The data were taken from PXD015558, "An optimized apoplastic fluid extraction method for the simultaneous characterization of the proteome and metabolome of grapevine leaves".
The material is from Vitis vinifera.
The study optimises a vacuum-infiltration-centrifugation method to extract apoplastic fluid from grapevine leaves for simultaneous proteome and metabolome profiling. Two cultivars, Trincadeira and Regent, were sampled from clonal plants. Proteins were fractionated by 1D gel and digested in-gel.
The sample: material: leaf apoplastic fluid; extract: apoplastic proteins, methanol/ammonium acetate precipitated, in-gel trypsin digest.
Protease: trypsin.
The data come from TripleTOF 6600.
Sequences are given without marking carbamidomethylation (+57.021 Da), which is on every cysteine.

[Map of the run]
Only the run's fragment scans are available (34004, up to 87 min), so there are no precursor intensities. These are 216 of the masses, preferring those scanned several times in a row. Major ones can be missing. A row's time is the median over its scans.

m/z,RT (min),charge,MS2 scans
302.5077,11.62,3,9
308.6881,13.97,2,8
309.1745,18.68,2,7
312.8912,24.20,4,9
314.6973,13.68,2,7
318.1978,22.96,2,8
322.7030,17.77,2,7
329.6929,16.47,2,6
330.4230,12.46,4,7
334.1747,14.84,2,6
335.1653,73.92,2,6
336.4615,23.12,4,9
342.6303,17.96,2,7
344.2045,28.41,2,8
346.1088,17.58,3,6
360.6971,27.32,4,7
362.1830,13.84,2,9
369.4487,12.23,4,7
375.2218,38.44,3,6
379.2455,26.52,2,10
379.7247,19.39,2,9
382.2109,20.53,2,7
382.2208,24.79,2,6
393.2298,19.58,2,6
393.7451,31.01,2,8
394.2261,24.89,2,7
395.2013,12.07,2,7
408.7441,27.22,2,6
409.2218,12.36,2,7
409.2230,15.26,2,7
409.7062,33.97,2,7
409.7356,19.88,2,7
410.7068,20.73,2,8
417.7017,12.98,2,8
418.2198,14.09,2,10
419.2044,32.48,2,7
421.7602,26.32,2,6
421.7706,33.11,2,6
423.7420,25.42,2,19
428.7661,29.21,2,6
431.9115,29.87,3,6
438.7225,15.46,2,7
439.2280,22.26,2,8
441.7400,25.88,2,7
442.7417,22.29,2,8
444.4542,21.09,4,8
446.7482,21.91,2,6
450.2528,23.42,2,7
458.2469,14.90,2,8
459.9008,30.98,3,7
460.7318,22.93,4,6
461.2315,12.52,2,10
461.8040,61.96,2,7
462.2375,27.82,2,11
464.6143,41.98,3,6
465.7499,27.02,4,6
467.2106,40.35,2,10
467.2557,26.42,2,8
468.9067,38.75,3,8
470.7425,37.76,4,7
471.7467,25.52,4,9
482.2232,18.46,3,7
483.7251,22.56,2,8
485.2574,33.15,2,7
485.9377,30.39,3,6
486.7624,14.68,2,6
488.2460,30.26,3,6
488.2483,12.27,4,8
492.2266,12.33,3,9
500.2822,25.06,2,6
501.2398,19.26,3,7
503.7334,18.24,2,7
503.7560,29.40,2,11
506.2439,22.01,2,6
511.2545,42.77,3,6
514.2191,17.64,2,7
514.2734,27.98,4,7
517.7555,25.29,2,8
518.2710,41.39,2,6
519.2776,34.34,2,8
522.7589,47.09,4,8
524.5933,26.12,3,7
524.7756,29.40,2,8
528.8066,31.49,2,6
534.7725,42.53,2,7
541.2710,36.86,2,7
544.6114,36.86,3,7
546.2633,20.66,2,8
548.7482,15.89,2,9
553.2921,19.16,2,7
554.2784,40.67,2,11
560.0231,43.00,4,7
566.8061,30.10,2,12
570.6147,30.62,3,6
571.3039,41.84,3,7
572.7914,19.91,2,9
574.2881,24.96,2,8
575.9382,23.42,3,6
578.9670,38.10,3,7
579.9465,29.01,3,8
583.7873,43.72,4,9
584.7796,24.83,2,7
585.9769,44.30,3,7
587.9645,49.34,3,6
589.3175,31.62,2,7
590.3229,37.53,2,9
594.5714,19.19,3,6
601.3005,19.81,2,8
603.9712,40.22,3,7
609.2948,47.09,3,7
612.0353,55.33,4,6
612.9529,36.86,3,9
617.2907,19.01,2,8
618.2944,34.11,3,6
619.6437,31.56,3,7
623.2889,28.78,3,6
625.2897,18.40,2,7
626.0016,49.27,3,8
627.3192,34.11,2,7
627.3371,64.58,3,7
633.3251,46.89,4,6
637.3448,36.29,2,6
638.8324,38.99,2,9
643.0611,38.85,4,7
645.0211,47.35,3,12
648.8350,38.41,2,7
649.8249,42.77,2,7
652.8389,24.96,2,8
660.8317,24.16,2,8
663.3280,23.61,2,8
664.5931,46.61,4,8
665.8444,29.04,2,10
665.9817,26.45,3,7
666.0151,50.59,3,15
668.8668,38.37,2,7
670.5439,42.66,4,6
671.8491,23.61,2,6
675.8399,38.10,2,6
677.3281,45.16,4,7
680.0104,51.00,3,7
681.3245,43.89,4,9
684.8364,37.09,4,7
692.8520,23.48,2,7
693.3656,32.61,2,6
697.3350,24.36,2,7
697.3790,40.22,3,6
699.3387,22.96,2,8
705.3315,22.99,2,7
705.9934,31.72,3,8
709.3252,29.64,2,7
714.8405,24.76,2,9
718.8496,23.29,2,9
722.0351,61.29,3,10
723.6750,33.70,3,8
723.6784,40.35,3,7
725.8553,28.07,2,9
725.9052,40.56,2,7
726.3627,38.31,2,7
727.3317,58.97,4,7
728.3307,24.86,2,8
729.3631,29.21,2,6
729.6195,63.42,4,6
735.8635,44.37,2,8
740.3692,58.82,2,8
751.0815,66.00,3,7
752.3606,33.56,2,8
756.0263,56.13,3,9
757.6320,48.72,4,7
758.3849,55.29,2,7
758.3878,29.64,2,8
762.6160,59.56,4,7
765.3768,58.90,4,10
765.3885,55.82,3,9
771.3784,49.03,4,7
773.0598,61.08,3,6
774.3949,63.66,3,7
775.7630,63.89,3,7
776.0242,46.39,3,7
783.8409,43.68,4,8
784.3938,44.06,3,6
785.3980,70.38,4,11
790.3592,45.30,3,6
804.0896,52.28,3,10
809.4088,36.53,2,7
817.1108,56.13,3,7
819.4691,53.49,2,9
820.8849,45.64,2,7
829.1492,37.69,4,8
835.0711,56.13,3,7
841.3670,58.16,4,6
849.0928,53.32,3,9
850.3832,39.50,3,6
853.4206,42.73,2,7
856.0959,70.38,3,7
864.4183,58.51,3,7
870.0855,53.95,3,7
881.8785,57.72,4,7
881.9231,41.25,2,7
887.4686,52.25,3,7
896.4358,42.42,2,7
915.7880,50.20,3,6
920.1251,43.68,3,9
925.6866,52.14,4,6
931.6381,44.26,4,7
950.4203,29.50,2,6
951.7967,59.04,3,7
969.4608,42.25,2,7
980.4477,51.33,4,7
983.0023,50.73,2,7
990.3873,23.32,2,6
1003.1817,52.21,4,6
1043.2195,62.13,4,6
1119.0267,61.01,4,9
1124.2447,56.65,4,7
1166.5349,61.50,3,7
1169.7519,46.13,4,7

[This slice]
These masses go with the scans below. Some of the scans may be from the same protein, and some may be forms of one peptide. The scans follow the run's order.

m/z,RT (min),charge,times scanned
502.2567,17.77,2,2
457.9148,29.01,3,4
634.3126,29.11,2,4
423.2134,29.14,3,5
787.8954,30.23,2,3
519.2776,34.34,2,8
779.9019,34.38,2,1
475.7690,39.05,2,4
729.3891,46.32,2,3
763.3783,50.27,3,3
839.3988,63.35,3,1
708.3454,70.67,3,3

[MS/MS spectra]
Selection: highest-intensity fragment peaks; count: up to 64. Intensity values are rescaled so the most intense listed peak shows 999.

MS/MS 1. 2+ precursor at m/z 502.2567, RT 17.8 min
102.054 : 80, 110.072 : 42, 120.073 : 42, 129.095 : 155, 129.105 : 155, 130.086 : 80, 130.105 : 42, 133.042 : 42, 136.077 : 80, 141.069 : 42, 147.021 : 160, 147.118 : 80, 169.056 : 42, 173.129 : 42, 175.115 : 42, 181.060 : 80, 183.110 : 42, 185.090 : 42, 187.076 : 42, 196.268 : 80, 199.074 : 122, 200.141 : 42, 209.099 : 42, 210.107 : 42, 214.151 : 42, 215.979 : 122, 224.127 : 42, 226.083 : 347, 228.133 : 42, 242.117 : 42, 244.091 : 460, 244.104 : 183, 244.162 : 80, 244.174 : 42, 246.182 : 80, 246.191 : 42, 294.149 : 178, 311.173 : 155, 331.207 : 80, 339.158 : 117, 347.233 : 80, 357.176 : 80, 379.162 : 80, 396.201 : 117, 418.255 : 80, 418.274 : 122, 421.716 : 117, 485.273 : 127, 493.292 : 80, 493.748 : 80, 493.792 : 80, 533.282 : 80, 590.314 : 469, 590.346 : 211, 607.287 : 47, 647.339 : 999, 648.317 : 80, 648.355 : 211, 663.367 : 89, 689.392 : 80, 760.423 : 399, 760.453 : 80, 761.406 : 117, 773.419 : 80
Fragment assignments:
y1 +K 147.12
y2 +V 246.18
y3 +T 347.23
y4 +A 418.27
y5 +D 533.28
y6 +G 590.31
y7 +G 647.34
y8 +L 760.42
b2 +EN 244.09
b3 +L 357.18
y1-H2O 129.11
y1-NH3 130.09
b2-H2O 226.08
b3-H2O 339.16
b4-H2O 396.20
a1 102.05
precursor-NH3++ 493.75
DA internal 187.08
NL-CO internal 200.14
NL internal 228.13
Candidate peptides:
* ENLGGDATVK [very high, 99%]
Protein: AB hydrolase-1 domain-containing protein (VITISV_025902, A5AJC4)

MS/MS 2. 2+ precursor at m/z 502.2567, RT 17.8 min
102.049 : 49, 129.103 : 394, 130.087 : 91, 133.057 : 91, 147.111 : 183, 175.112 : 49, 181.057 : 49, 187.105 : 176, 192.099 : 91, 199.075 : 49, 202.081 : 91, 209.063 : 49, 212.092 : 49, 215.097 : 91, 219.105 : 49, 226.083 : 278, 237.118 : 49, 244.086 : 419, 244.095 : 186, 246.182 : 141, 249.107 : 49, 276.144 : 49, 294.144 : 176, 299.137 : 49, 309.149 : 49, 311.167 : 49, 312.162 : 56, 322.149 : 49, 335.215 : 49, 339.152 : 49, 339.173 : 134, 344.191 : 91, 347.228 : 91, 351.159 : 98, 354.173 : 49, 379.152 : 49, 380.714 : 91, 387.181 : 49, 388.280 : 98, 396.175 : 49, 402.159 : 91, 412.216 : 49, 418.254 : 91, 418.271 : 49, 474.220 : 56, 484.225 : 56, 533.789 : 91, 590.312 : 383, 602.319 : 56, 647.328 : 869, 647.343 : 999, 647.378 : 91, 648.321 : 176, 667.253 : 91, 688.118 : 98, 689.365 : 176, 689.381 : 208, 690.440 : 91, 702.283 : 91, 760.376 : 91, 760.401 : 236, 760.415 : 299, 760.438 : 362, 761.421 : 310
The same precursor as scan 1 and at about the same time. Shared peaks include scan 1's b2, y2, y3, y4, y6, y7 and y8.
Fragment assignments:
y1 +K 147.11
y2 +V 246.18
y3 +T 347.23
y4 +A 418.27
y6 +GD 590.31
y7 +G 647.34
y8 +L 760.42
y8++ 380.71
b2 +EN 244.10
y1-H2O 129.10
y1-NH3 130.09
b2-H2O 226.08
b3-H2O 339.17
b4-H2O 396.18
Candidate peptides:
* ENLGGDATVK [very high, 99%]
Protein: AB hydrolase-1 domain-containing protein (VITISV_025902, A5AJC4)

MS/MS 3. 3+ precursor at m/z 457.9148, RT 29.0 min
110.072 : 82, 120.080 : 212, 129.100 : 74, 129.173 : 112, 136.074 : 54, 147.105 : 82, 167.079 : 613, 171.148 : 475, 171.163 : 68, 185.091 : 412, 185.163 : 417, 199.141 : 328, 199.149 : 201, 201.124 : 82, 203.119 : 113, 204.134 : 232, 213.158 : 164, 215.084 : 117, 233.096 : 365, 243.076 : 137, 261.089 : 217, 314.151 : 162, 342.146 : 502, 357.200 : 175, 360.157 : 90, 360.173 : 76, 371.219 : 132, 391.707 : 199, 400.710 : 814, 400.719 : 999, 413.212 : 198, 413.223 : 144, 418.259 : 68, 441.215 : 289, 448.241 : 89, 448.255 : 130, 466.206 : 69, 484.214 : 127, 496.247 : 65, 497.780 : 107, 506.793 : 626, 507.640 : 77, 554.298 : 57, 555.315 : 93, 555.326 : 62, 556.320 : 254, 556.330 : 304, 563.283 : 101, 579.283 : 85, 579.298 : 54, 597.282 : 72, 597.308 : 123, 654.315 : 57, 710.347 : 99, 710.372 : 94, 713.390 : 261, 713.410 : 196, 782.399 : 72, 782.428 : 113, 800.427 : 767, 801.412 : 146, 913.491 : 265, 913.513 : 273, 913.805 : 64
Fragment assignments:
y2 +GK 204.13
y4 +TI 418.26
y5 +H 555.33
y7 +GT 713.39
y7++ 357.20
y8 +S 800.43
y8++ 400.72
y9 +L 913.51
y10++ +V 506.79
y11++ +V 556.33
y11+++ 371.22
b2 +EM 261.09
b3 +V 360.16
y1-H2O 129.10
y4-NH3++ 201.12
y8-H2O 782.43
y8-H2O++ 391.71
y9-H2O++ 448.26
y10-H2O++ 497.78
b2-H2O 243.08
b3-H2O 342.15
b4-H2O 441.22
b5-H2O 554.30
a2 233.10
VV-CO internal 171.15
VL-CO internal 185.16
VV internal 199.14
VL internal 213.16
imm. H 110.07
Candidate peptides:
* EMVVLSGTHTIGK [very high, 99%]
Protein: Peroxidase (VitviT2T_027269, A0ABY9DSA4)

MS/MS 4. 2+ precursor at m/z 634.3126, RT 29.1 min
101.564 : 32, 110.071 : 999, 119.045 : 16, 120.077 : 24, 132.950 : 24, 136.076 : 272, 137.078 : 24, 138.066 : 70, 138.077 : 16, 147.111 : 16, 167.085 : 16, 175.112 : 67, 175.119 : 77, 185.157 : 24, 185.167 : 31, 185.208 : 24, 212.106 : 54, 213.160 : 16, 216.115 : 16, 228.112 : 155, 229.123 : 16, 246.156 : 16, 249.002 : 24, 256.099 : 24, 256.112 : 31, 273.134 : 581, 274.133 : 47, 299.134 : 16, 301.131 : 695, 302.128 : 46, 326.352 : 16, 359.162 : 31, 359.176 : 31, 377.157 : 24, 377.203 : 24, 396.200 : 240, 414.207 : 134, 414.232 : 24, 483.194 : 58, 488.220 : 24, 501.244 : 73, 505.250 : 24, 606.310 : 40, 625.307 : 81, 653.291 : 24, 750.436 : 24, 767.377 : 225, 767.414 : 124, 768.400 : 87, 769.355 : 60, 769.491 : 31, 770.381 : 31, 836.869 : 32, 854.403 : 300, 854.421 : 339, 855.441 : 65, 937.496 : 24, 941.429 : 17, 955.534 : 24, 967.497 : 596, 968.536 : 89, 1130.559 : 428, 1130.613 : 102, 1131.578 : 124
Fragment assignments:
y1 +R 175.12
y2 +A 246.16
y6 767.38
y7 +S 854.42
y8 +L 967.50
y9 +Y 1130.56
b2 +HY 301.13
b3 +L 414.21
b4 +S 501.24
y2-NH3 229.12
y5-NH3 653.29
b3-H2O 396.20
a2 273.13
precursor-H2O++ 625.31
PN internal 212.11
SPN internal 299.13
PNF internal 359.18
imm. H 110.07
imm. Y 136.08
imm. Y M+1 137.08
a2 M+1 274.13
y9 M+1 1131.58
Candidate peptides:
* HYLSPNFYAR [very high, 99%]
Protein: Peroxidase (VitviT2T_027269, A0ABY9DSA4)

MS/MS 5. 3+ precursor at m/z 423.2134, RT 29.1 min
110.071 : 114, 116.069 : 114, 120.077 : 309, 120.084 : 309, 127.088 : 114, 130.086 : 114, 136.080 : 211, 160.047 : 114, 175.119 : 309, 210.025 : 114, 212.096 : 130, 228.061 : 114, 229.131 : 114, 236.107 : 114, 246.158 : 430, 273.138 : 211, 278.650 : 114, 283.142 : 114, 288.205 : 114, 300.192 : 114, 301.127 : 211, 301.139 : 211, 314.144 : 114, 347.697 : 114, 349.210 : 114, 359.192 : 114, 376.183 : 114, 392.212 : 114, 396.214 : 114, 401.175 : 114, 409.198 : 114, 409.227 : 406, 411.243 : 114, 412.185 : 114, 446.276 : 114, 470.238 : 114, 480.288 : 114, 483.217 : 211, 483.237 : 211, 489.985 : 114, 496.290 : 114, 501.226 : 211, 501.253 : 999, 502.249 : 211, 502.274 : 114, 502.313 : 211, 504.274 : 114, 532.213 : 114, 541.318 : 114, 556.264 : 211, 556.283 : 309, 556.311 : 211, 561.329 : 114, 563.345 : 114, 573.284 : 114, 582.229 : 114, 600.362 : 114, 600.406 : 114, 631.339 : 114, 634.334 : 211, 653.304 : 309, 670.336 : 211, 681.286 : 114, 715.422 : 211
Same neutral mass as scan 4, in a different charge state and at about the same time. The peaks in common include that scan's b2, b4, y1 and y2.
Fragment assignments:
y1 +R 175.12
y2 +A 246.16
y3 +Y 409.23
y4 +F 556.28
y4++ 278.65
y5 +N 670.34
b2 +HY 301.13
b4 +LS 501.25
y2-NH3 229.13
y5-NH3 653.30
b3-H2O 396.21
b4-H2O 483.24
a2 273.14
imm. H 110.07
imm. F 120.08
b4 M+1 502.25
Candidate peptides:
* HYLSPNFYAR [very high, 99%]
Protein: Peroxidase (VitviT2T_027269, A0ABY9DSA4)

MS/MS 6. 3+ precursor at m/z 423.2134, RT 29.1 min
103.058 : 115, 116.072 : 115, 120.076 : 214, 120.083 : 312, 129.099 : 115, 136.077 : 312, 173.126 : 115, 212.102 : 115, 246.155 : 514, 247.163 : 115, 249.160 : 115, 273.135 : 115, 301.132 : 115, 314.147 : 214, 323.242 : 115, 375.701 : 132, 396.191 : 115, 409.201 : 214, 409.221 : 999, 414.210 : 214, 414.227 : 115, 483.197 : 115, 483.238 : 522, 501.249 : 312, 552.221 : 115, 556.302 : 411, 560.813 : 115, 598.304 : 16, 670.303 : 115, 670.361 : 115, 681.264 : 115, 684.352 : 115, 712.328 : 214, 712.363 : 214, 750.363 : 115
Same precursor as scan 5 and at about the same time. Shared peaks include that scan's b2, b4, y2 and y3.
Fragment assignments:
y2 +AR 246.16
y3 +Y 409.22
y4 +F 556.30
y5 +N 670.36
b2 +HY 301.13
b3 +L 414.21
b4 +S 501.25
b5 +P 598.30
b6 +N 712.33
y6-NH3 750.36
b3-H2O 396.19
b4-H2O 483.24
a2 273.14
a6 684.35
PN internal 212.10
imm. F 120.08
imm. Y 136.08
y2 M+1 247.16
Candidate peptides:
* HYLSPNFYAR [very high, 99%]
Protein: Peroxidase (VitviT2T_027269, A0ABY9DSA4)

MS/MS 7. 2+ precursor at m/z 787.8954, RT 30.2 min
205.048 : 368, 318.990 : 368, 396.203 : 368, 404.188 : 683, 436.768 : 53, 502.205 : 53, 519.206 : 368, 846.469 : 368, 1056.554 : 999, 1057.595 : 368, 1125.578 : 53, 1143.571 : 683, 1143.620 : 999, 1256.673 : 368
Fragment assignments:
y8 846.47
y10 +PL 1056.55
y11 +S 1143.62
y12 +I 1256.67
b5 519.21
y11-H2O 1125.58
b5-NH3 502.21
Candidate peptides:
* M[Oxidation]GNISPLTGTNGQIR [high, 90%]
Protein: Peroxidase (VitviT2T_027269, A0ABY9DSA4)

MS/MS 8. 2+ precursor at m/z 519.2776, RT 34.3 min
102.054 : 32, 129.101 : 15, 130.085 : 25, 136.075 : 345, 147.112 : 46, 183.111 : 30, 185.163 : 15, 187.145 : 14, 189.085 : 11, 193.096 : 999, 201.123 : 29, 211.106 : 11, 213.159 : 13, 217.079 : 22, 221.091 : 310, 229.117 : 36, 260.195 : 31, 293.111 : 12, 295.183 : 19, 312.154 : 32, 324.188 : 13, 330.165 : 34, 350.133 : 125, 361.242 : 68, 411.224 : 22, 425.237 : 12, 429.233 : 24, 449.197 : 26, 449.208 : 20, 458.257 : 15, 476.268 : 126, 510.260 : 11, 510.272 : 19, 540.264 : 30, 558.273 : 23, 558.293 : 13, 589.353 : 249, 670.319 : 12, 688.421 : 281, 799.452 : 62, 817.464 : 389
Fragment assignments:
y1 +K 147.11
y2 +I 260.20
y3 +T 361.24
y4 +D 476.27
y5 +I 589.35
y5++ 295.18
y6 +V 688.42
y7 +E 817.46
b2 +GY 221.09
b3 +E 350.13
b4 +V 449.20
y1-H2O 129.10
y1-NH3 130.09
y4-H2O 458.26
y7-H2O 799.45
a2 193.10
precursor-H2O++ 510.27
VI-CO internal 185.16
DT-CO internal 189.09
EV-CO internal 201.12
EV-H2O internal 211.11
VI internal 213.16
DT internal 217.08
EV internal 229.12
YE internal 293.11
IDT-H2O internal 312.15
IDT internal 330.17
VIDT internal 429.23
imm. E 102.05
imm. Y 136.08
Candidate peptides:
* GYEVIDTIK [very high, 99%]
Protein: Peroxidase (VitviT2T_027269, A0ABY9DSA4)

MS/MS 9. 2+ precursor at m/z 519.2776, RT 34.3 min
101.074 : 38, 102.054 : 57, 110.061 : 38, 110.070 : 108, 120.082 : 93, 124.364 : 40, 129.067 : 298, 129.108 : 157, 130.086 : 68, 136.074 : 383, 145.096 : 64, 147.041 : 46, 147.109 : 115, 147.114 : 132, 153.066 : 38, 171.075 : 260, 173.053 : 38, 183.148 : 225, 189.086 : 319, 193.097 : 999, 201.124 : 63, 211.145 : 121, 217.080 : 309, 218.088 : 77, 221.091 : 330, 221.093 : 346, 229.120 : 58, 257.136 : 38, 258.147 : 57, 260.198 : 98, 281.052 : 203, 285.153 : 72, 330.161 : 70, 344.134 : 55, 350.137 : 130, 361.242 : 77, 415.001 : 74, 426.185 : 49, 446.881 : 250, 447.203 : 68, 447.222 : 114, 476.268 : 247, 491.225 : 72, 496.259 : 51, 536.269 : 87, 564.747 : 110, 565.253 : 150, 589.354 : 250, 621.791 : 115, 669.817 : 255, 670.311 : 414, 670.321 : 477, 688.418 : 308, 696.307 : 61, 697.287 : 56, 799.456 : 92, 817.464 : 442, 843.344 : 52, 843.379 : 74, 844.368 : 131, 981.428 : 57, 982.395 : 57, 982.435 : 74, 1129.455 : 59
The same precursor as scan 8 and at about the same time. The peaks in common include scan 8's b3, y1, y2, y3, y4, y5, y6 and y7.
Fragment assignments:
y1 +K 147.11
y2 +I 260.20
y3 +T 361.24
y4 +D 476.27
y5 +I 589.35
y6 +V 688.42
y7 +E 817.46
b2 +GY 221.09
b3 +E 350.14
y1-NH3 130.09
y7-H2O 799.46
a2 193.10
IDT internal 330.16
imm. E 102.05
imm. Y 136.07
Candidate peptides:
* GYEVIDTIK [very high, 99%]
Protein: Peroxidase (VitviT2T_027269, A0ABY9DSA4)

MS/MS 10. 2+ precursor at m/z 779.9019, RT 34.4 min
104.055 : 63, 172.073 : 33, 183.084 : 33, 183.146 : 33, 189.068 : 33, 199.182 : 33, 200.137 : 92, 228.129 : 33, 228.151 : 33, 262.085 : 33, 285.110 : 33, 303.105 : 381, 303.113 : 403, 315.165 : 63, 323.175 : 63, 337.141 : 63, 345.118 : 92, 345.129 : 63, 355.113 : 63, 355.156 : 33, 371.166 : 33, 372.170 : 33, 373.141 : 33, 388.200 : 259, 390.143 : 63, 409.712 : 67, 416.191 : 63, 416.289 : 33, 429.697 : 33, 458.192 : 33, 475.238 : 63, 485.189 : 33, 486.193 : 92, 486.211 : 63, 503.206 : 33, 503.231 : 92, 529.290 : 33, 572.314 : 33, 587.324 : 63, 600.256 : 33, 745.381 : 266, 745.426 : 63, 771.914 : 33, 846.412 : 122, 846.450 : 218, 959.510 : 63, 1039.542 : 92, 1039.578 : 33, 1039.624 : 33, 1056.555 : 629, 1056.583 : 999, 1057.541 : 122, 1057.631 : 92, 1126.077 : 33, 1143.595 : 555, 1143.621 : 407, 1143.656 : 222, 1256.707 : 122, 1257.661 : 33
Relative to scan 7, the neutral mass is about 15.99 Da lighter. Shared peaks include that scan's y8 and y11. Moved by the same mass: scan 7's b5 to 503.23.
Fragment assignments:
y5 587.32
y7 +GT 745.38
y8 +T 846.45
y9 +L 959.51
y10 +P 1056.58
y11 +S 1143.62
y11++ 572.31
y12 +I 1256.71
b2 +MG 189.07
b3 +N 303.11
b4 +I 416.19
b5 +S 503.23
y10-NH3 1039.54
b3-H2O 285.11
b5-NH3 486.19
a4 388.20
a5 475.24
GN internal 172.07
NIS internal 315.17
imm. M 104.06
Candidate peptides:
* MGNISPLTGTNGQIR [very high, 99%]
Protein: Peroxidase (VitviT2T_027269, A0ABY9DSA4)

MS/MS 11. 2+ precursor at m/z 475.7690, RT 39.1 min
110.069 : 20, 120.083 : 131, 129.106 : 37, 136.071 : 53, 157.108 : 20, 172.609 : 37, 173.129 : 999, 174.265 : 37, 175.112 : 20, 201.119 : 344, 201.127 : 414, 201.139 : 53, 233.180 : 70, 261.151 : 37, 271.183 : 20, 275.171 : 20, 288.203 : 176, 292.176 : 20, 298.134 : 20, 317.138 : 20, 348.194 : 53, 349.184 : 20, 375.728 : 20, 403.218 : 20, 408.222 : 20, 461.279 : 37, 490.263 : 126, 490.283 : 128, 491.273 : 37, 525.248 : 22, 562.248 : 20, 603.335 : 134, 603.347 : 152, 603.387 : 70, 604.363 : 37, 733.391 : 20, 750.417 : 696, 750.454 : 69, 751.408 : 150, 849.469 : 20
Fragment assignments:
y2 +LR 288.20
y4 +SD 490.26
y5 +L 603.35
y6 +F 750.42
y7 +V 849.47
b2 +TV 201.13
b3 +F 348.19
b4 +L 461.28
y1-H2O 157.11
y2-NH3 271.18
y6-NH3 733.39
a2 173.13
imm. F 120.08
y4 M+1 491.27
y6 M+1 751.41
Candidate peptides:
* TVFLSDLR [very high, 99%]
Protein: AB hydrolase-1 domain-containing protein (VITISV_025902, A5AJC4)

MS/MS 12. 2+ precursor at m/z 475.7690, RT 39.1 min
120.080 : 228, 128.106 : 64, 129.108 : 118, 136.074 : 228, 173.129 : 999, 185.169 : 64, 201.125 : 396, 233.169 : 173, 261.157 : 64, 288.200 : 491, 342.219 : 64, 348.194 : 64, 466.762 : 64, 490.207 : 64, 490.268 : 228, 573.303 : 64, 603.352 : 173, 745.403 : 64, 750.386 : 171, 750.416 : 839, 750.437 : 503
The same precursor as scan 11 and at about the same time. Recurring here: scan 11's b2, b3, y2, y4, y5 and y6.
Fragment assignments:
y2 +LR 288.20
y4 +SD 490.27
y5 +L 603.35
y6 +F 750.42
b2 +TV 201.13
b3 +F 348.19
a2 173.13
precursor-H2O++ 466.76
FL-CO internal 233.17
FL internal 261.16
imm. F 120.08
Candidate peptides:
* TVFLSDLR [very high, 99%]
Protein: AB hydrolase-1 domain-containing protein (VITISV_025902, A5AJC4)

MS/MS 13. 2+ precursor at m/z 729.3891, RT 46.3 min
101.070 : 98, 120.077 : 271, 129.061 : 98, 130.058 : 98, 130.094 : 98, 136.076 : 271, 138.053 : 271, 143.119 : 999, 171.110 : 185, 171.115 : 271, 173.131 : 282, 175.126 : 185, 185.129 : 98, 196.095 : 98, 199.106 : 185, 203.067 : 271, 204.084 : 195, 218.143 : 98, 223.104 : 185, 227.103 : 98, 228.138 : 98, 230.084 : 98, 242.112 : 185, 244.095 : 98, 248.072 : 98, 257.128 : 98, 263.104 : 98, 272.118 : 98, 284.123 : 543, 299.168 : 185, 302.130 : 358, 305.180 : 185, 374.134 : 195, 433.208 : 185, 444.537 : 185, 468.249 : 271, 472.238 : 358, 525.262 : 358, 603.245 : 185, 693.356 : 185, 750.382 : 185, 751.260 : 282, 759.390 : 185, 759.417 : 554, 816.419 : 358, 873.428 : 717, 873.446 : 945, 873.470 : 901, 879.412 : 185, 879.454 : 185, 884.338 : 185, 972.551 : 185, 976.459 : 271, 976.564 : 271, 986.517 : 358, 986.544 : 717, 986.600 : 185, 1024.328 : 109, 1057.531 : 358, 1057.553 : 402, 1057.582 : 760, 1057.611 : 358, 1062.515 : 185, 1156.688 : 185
Fragment assignments:
y6 759.42
y7 +G 816.42
y8 +G 873.45
y9 +L 986.54
y10 +A 1057.58
y11 +V 1156.69
b2 +DS 203.07
b3 +V 302.13
b5 +VA 472.24
b3-H2O 284.12
b10-H2O 879.45
LGG internal 228.14
ALGG internal 299.17
Candidate peptides:
* DSVVALGGPTWTVR [very high, 99%]
Protein: Peroxidase (VitviT2T_027269, A0ABY9DSA4)

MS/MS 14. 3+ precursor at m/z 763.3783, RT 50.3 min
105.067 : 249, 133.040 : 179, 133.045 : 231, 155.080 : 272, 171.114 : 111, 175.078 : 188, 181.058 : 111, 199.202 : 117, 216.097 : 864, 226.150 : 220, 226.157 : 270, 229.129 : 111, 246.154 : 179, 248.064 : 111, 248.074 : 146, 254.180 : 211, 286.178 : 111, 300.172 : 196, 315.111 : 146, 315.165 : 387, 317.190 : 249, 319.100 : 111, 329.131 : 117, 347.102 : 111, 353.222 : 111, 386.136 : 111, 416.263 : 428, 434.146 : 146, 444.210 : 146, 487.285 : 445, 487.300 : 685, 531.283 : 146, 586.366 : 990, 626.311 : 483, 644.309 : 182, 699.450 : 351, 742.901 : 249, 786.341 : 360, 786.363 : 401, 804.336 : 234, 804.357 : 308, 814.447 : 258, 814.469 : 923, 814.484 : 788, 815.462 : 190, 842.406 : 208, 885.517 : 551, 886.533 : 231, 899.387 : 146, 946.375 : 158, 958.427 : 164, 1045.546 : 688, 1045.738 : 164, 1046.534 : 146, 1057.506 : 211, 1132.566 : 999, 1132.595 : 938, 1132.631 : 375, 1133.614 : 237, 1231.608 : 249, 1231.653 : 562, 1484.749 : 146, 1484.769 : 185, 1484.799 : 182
Fragment assignments:
y2 +AR 246.15
y3 +A 317.19
y4 +V 416.26
y5 +A 487.30
y6 +V 586.37
y7 +I 699.45
y8 +D 814.48
y9 +A 885.52
y10 +C 1045.55
y11 +S 1132.57
y12 +V 1231.65
y15 +PGV 1484.80
y15++ 742.90
b2 +SQ 216.10
b3 +V 315.17
b4 +E 444.21
b7 +SLC 804.36
b9 +PG 958.43
b10 +V 1057.51
y2-NH3 229.13
y3-NH3 300.17
b6-H2O 626.31
b7-H2O 786.34
PG internal 155.08
VA internal 171.11
SC internal 248.07
VVS internal 286.18
CPG internal 315.11
CAD internal 347.10
PGVV internal 353.22
imm. C(cam) 133.05
y9 M+1 886.53
y10 M+1 1046.53
Candidate peptides:
* SQVESLCPGVVSCADIVAVAAR [high, 90%]
Protein: Peroxidase (VitviT2T_027269, A0ABY9DSA4)

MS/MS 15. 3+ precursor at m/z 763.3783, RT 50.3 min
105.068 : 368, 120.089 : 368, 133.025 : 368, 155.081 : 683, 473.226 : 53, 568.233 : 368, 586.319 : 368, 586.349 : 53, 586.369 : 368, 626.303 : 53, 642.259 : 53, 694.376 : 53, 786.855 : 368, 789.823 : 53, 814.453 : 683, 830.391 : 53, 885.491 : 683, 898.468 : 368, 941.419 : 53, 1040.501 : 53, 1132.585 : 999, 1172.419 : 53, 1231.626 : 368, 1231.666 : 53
Same precursor as scan 14 and at about the same time. Recurring here: scan 14's y6, y11 and y12.
Fragment assignments:
y6 586.37
y8 +DI 814.45
y9 +A 885.49
y11 +SC 1132.59
y12 +V 1231.67
y14++ +GV 694.38
b6-H2O 626.30
b9-NH3 941.42
b10-NH3 1040.50
PG internal 155.08
Candidate peptides:
* SQVESLCPGVVSCADIVAVAAR [high, 90%]
Protein: Peroxidase (VitviT2T_027269, A0ABY9DSA4)

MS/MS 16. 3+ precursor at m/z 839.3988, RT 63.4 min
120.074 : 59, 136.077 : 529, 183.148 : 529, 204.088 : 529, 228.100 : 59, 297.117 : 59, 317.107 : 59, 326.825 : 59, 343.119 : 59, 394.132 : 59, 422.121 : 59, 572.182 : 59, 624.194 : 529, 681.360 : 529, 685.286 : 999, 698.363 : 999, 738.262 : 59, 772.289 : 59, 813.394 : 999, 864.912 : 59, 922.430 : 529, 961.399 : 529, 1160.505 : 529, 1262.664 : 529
Fragment assignments:
y5 698.36
y6 +D 813.39
b3 +[Delta:H(2)C(2)]-SGG 228.10
b4 +D 343.12
b6 +DN 572.18
b7 +L 685.29
b8 +S 772.29
y5-NH3 681.36
imm. Y 136.08
Candidate peptides:
* [Delta:H(2)C(2)]-SGGDDNLSPLDGTTTVFDNVYFR [very low, 35%]
Protein: Peroxidase (VitviT2T_027269, A0ABY9DSA4), if the peptide is right

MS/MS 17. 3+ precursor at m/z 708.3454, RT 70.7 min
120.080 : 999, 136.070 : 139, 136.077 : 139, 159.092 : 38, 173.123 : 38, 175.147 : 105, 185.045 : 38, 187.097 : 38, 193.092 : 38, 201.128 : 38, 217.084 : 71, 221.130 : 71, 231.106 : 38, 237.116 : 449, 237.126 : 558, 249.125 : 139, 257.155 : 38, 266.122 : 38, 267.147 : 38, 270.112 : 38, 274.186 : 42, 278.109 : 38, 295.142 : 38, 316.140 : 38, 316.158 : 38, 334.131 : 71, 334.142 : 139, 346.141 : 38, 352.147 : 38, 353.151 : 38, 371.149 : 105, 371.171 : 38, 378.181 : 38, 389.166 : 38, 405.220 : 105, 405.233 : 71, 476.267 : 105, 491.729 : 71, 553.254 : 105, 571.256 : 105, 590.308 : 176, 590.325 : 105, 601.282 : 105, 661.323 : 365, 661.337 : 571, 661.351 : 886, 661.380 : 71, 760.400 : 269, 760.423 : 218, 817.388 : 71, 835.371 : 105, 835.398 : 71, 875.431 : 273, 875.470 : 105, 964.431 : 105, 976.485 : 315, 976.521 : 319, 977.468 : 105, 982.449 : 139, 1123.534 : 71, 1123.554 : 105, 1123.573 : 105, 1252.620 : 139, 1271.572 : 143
Fragment assignments:
y2 +VR 274.19
y3 +M 405.23
y4 +A 476.27
y5 +N 590.31
y6 +A 661.35
y7 +V 760.42
y8 +D 875.43
y9 +T 976.49
y10 +F 1123.55
b3 +TYS 352.15
y2-NH3 257.16
y11-H2O 1252.62
b3-H2O 334.14
b8-H2O 835.37
b9-H2O 982.45
a2 237.13
DT internal 217.08
TF-CO internal 221.13
TF internal 249.13
FF-CO internal 267.15
FF internal 295.14
DTAT internal 389.17
imm. F 120.08
imm. Y 136.08
Candidate peptides:
* TYSIDTATFFTDVANAMVR [very high, 99%]
Protein: a variant or close relative of Peroxidase (VitviT2T_027269, A0ABY9DSA4)

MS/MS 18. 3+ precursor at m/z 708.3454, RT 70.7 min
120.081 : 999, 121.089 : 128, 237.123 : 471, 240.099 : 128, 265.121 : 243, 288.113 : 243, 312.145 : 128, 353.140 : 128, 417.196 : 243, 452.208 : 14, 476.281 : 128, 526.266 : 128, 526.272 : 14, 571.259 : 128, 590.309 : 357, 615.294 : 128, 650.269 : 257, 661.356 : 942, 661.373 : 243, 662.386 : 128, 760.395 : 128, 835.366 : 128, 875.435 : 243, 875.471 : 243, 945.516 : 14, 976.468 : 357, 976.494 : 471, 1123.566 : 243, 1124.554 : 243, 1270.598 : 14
Same precursor as scan 17 and at about the same time. Shared peaks include that scan's y5, y6, y8, y9 and y10.
Fragment assignments:
y4 476.28
y5 +N 590.31
y6 +A 661.36
y7 +V 760.40
y8 +D 875.44
y9 +T 976.49
y10 +F 1123.57
y11 +F 1270.60
b2 +TY 265.12
b8-H2O 835.37
a2 237.12
SIDT internal 417.20
imm. F 120.08
y10 M+1 1124.55
Candidate peptides:
* TYSIDTATFFTDVANAMVR [very high, 99%]
Protein: a variant or close relative of Peroxidase (VitviT2T_027269, A0ABY9DSA4)

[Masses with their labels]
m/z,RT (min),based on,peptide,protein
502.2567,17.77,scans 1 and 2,ENLGGDATVK,AB hydrolase-1 domain-containing protein (A5AJC4)
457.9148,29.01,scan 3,EMVVLSGTHTIGK,Peroxidase (A0ABY9DSA4)
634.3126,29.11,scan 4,HYLSPNFYAR,Peroxidase (A0ABY9DSA4)
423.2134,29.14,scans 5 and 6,HYLSPNFYAR,Peroxidase (A0ABY9DSA4)
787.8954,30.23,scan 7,M[Oxidation]GNISPLTGTNGQIR,Peroxidase (A0ABY9DSA4)
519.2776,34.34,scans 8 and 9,GYEVIDTIK,Peroxidase (A0ABY9DSA4)
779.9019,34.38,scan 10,MGNISPLTGTNGQIR,Peroxidase (A0ABY9DSA4)
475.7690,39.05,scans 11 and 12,TVFLSDLR,AB hydrolase-1 domain-containing protein (A5AJC4)
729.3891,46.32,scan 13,DSVVALGGPTWTVR,Peroxidase (A0ABY9DSA4)
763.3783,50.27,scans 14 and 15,SQVESLCPGVVSCADIVAVAAR,Peroxidase (A0ABY9DSA4)
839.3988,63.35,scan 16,[Delta:H(2)C(2)]-SGGDDNLSPLDGTTTVFDNVYFR (only a guess),"Peroxidase (A0ABY9DSA4), if the peptide is right"
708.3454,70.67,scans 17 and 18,TYSIDTATFFTDVANAMVR,a variant or close relative of Peroxidase (A0ABY9DSA4)

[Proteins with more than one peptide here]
- Scans 1, 2, 11 and 12: 2 peptides of AB hydrolase-1 domain-containing protein (VITISV_025902, A5AJC4). These scans cover residues 195-202 and 233-242 of its 270 residues.
- Scans 3, 4, 5, 6, 7, 8, 9, 10, 13, 14, 15, 17 and 18: 7 peptides of Peroxidase (VitviT2T_027269, A0ABY9DSA4) or of its close relatives. Scan 16 may belong here too.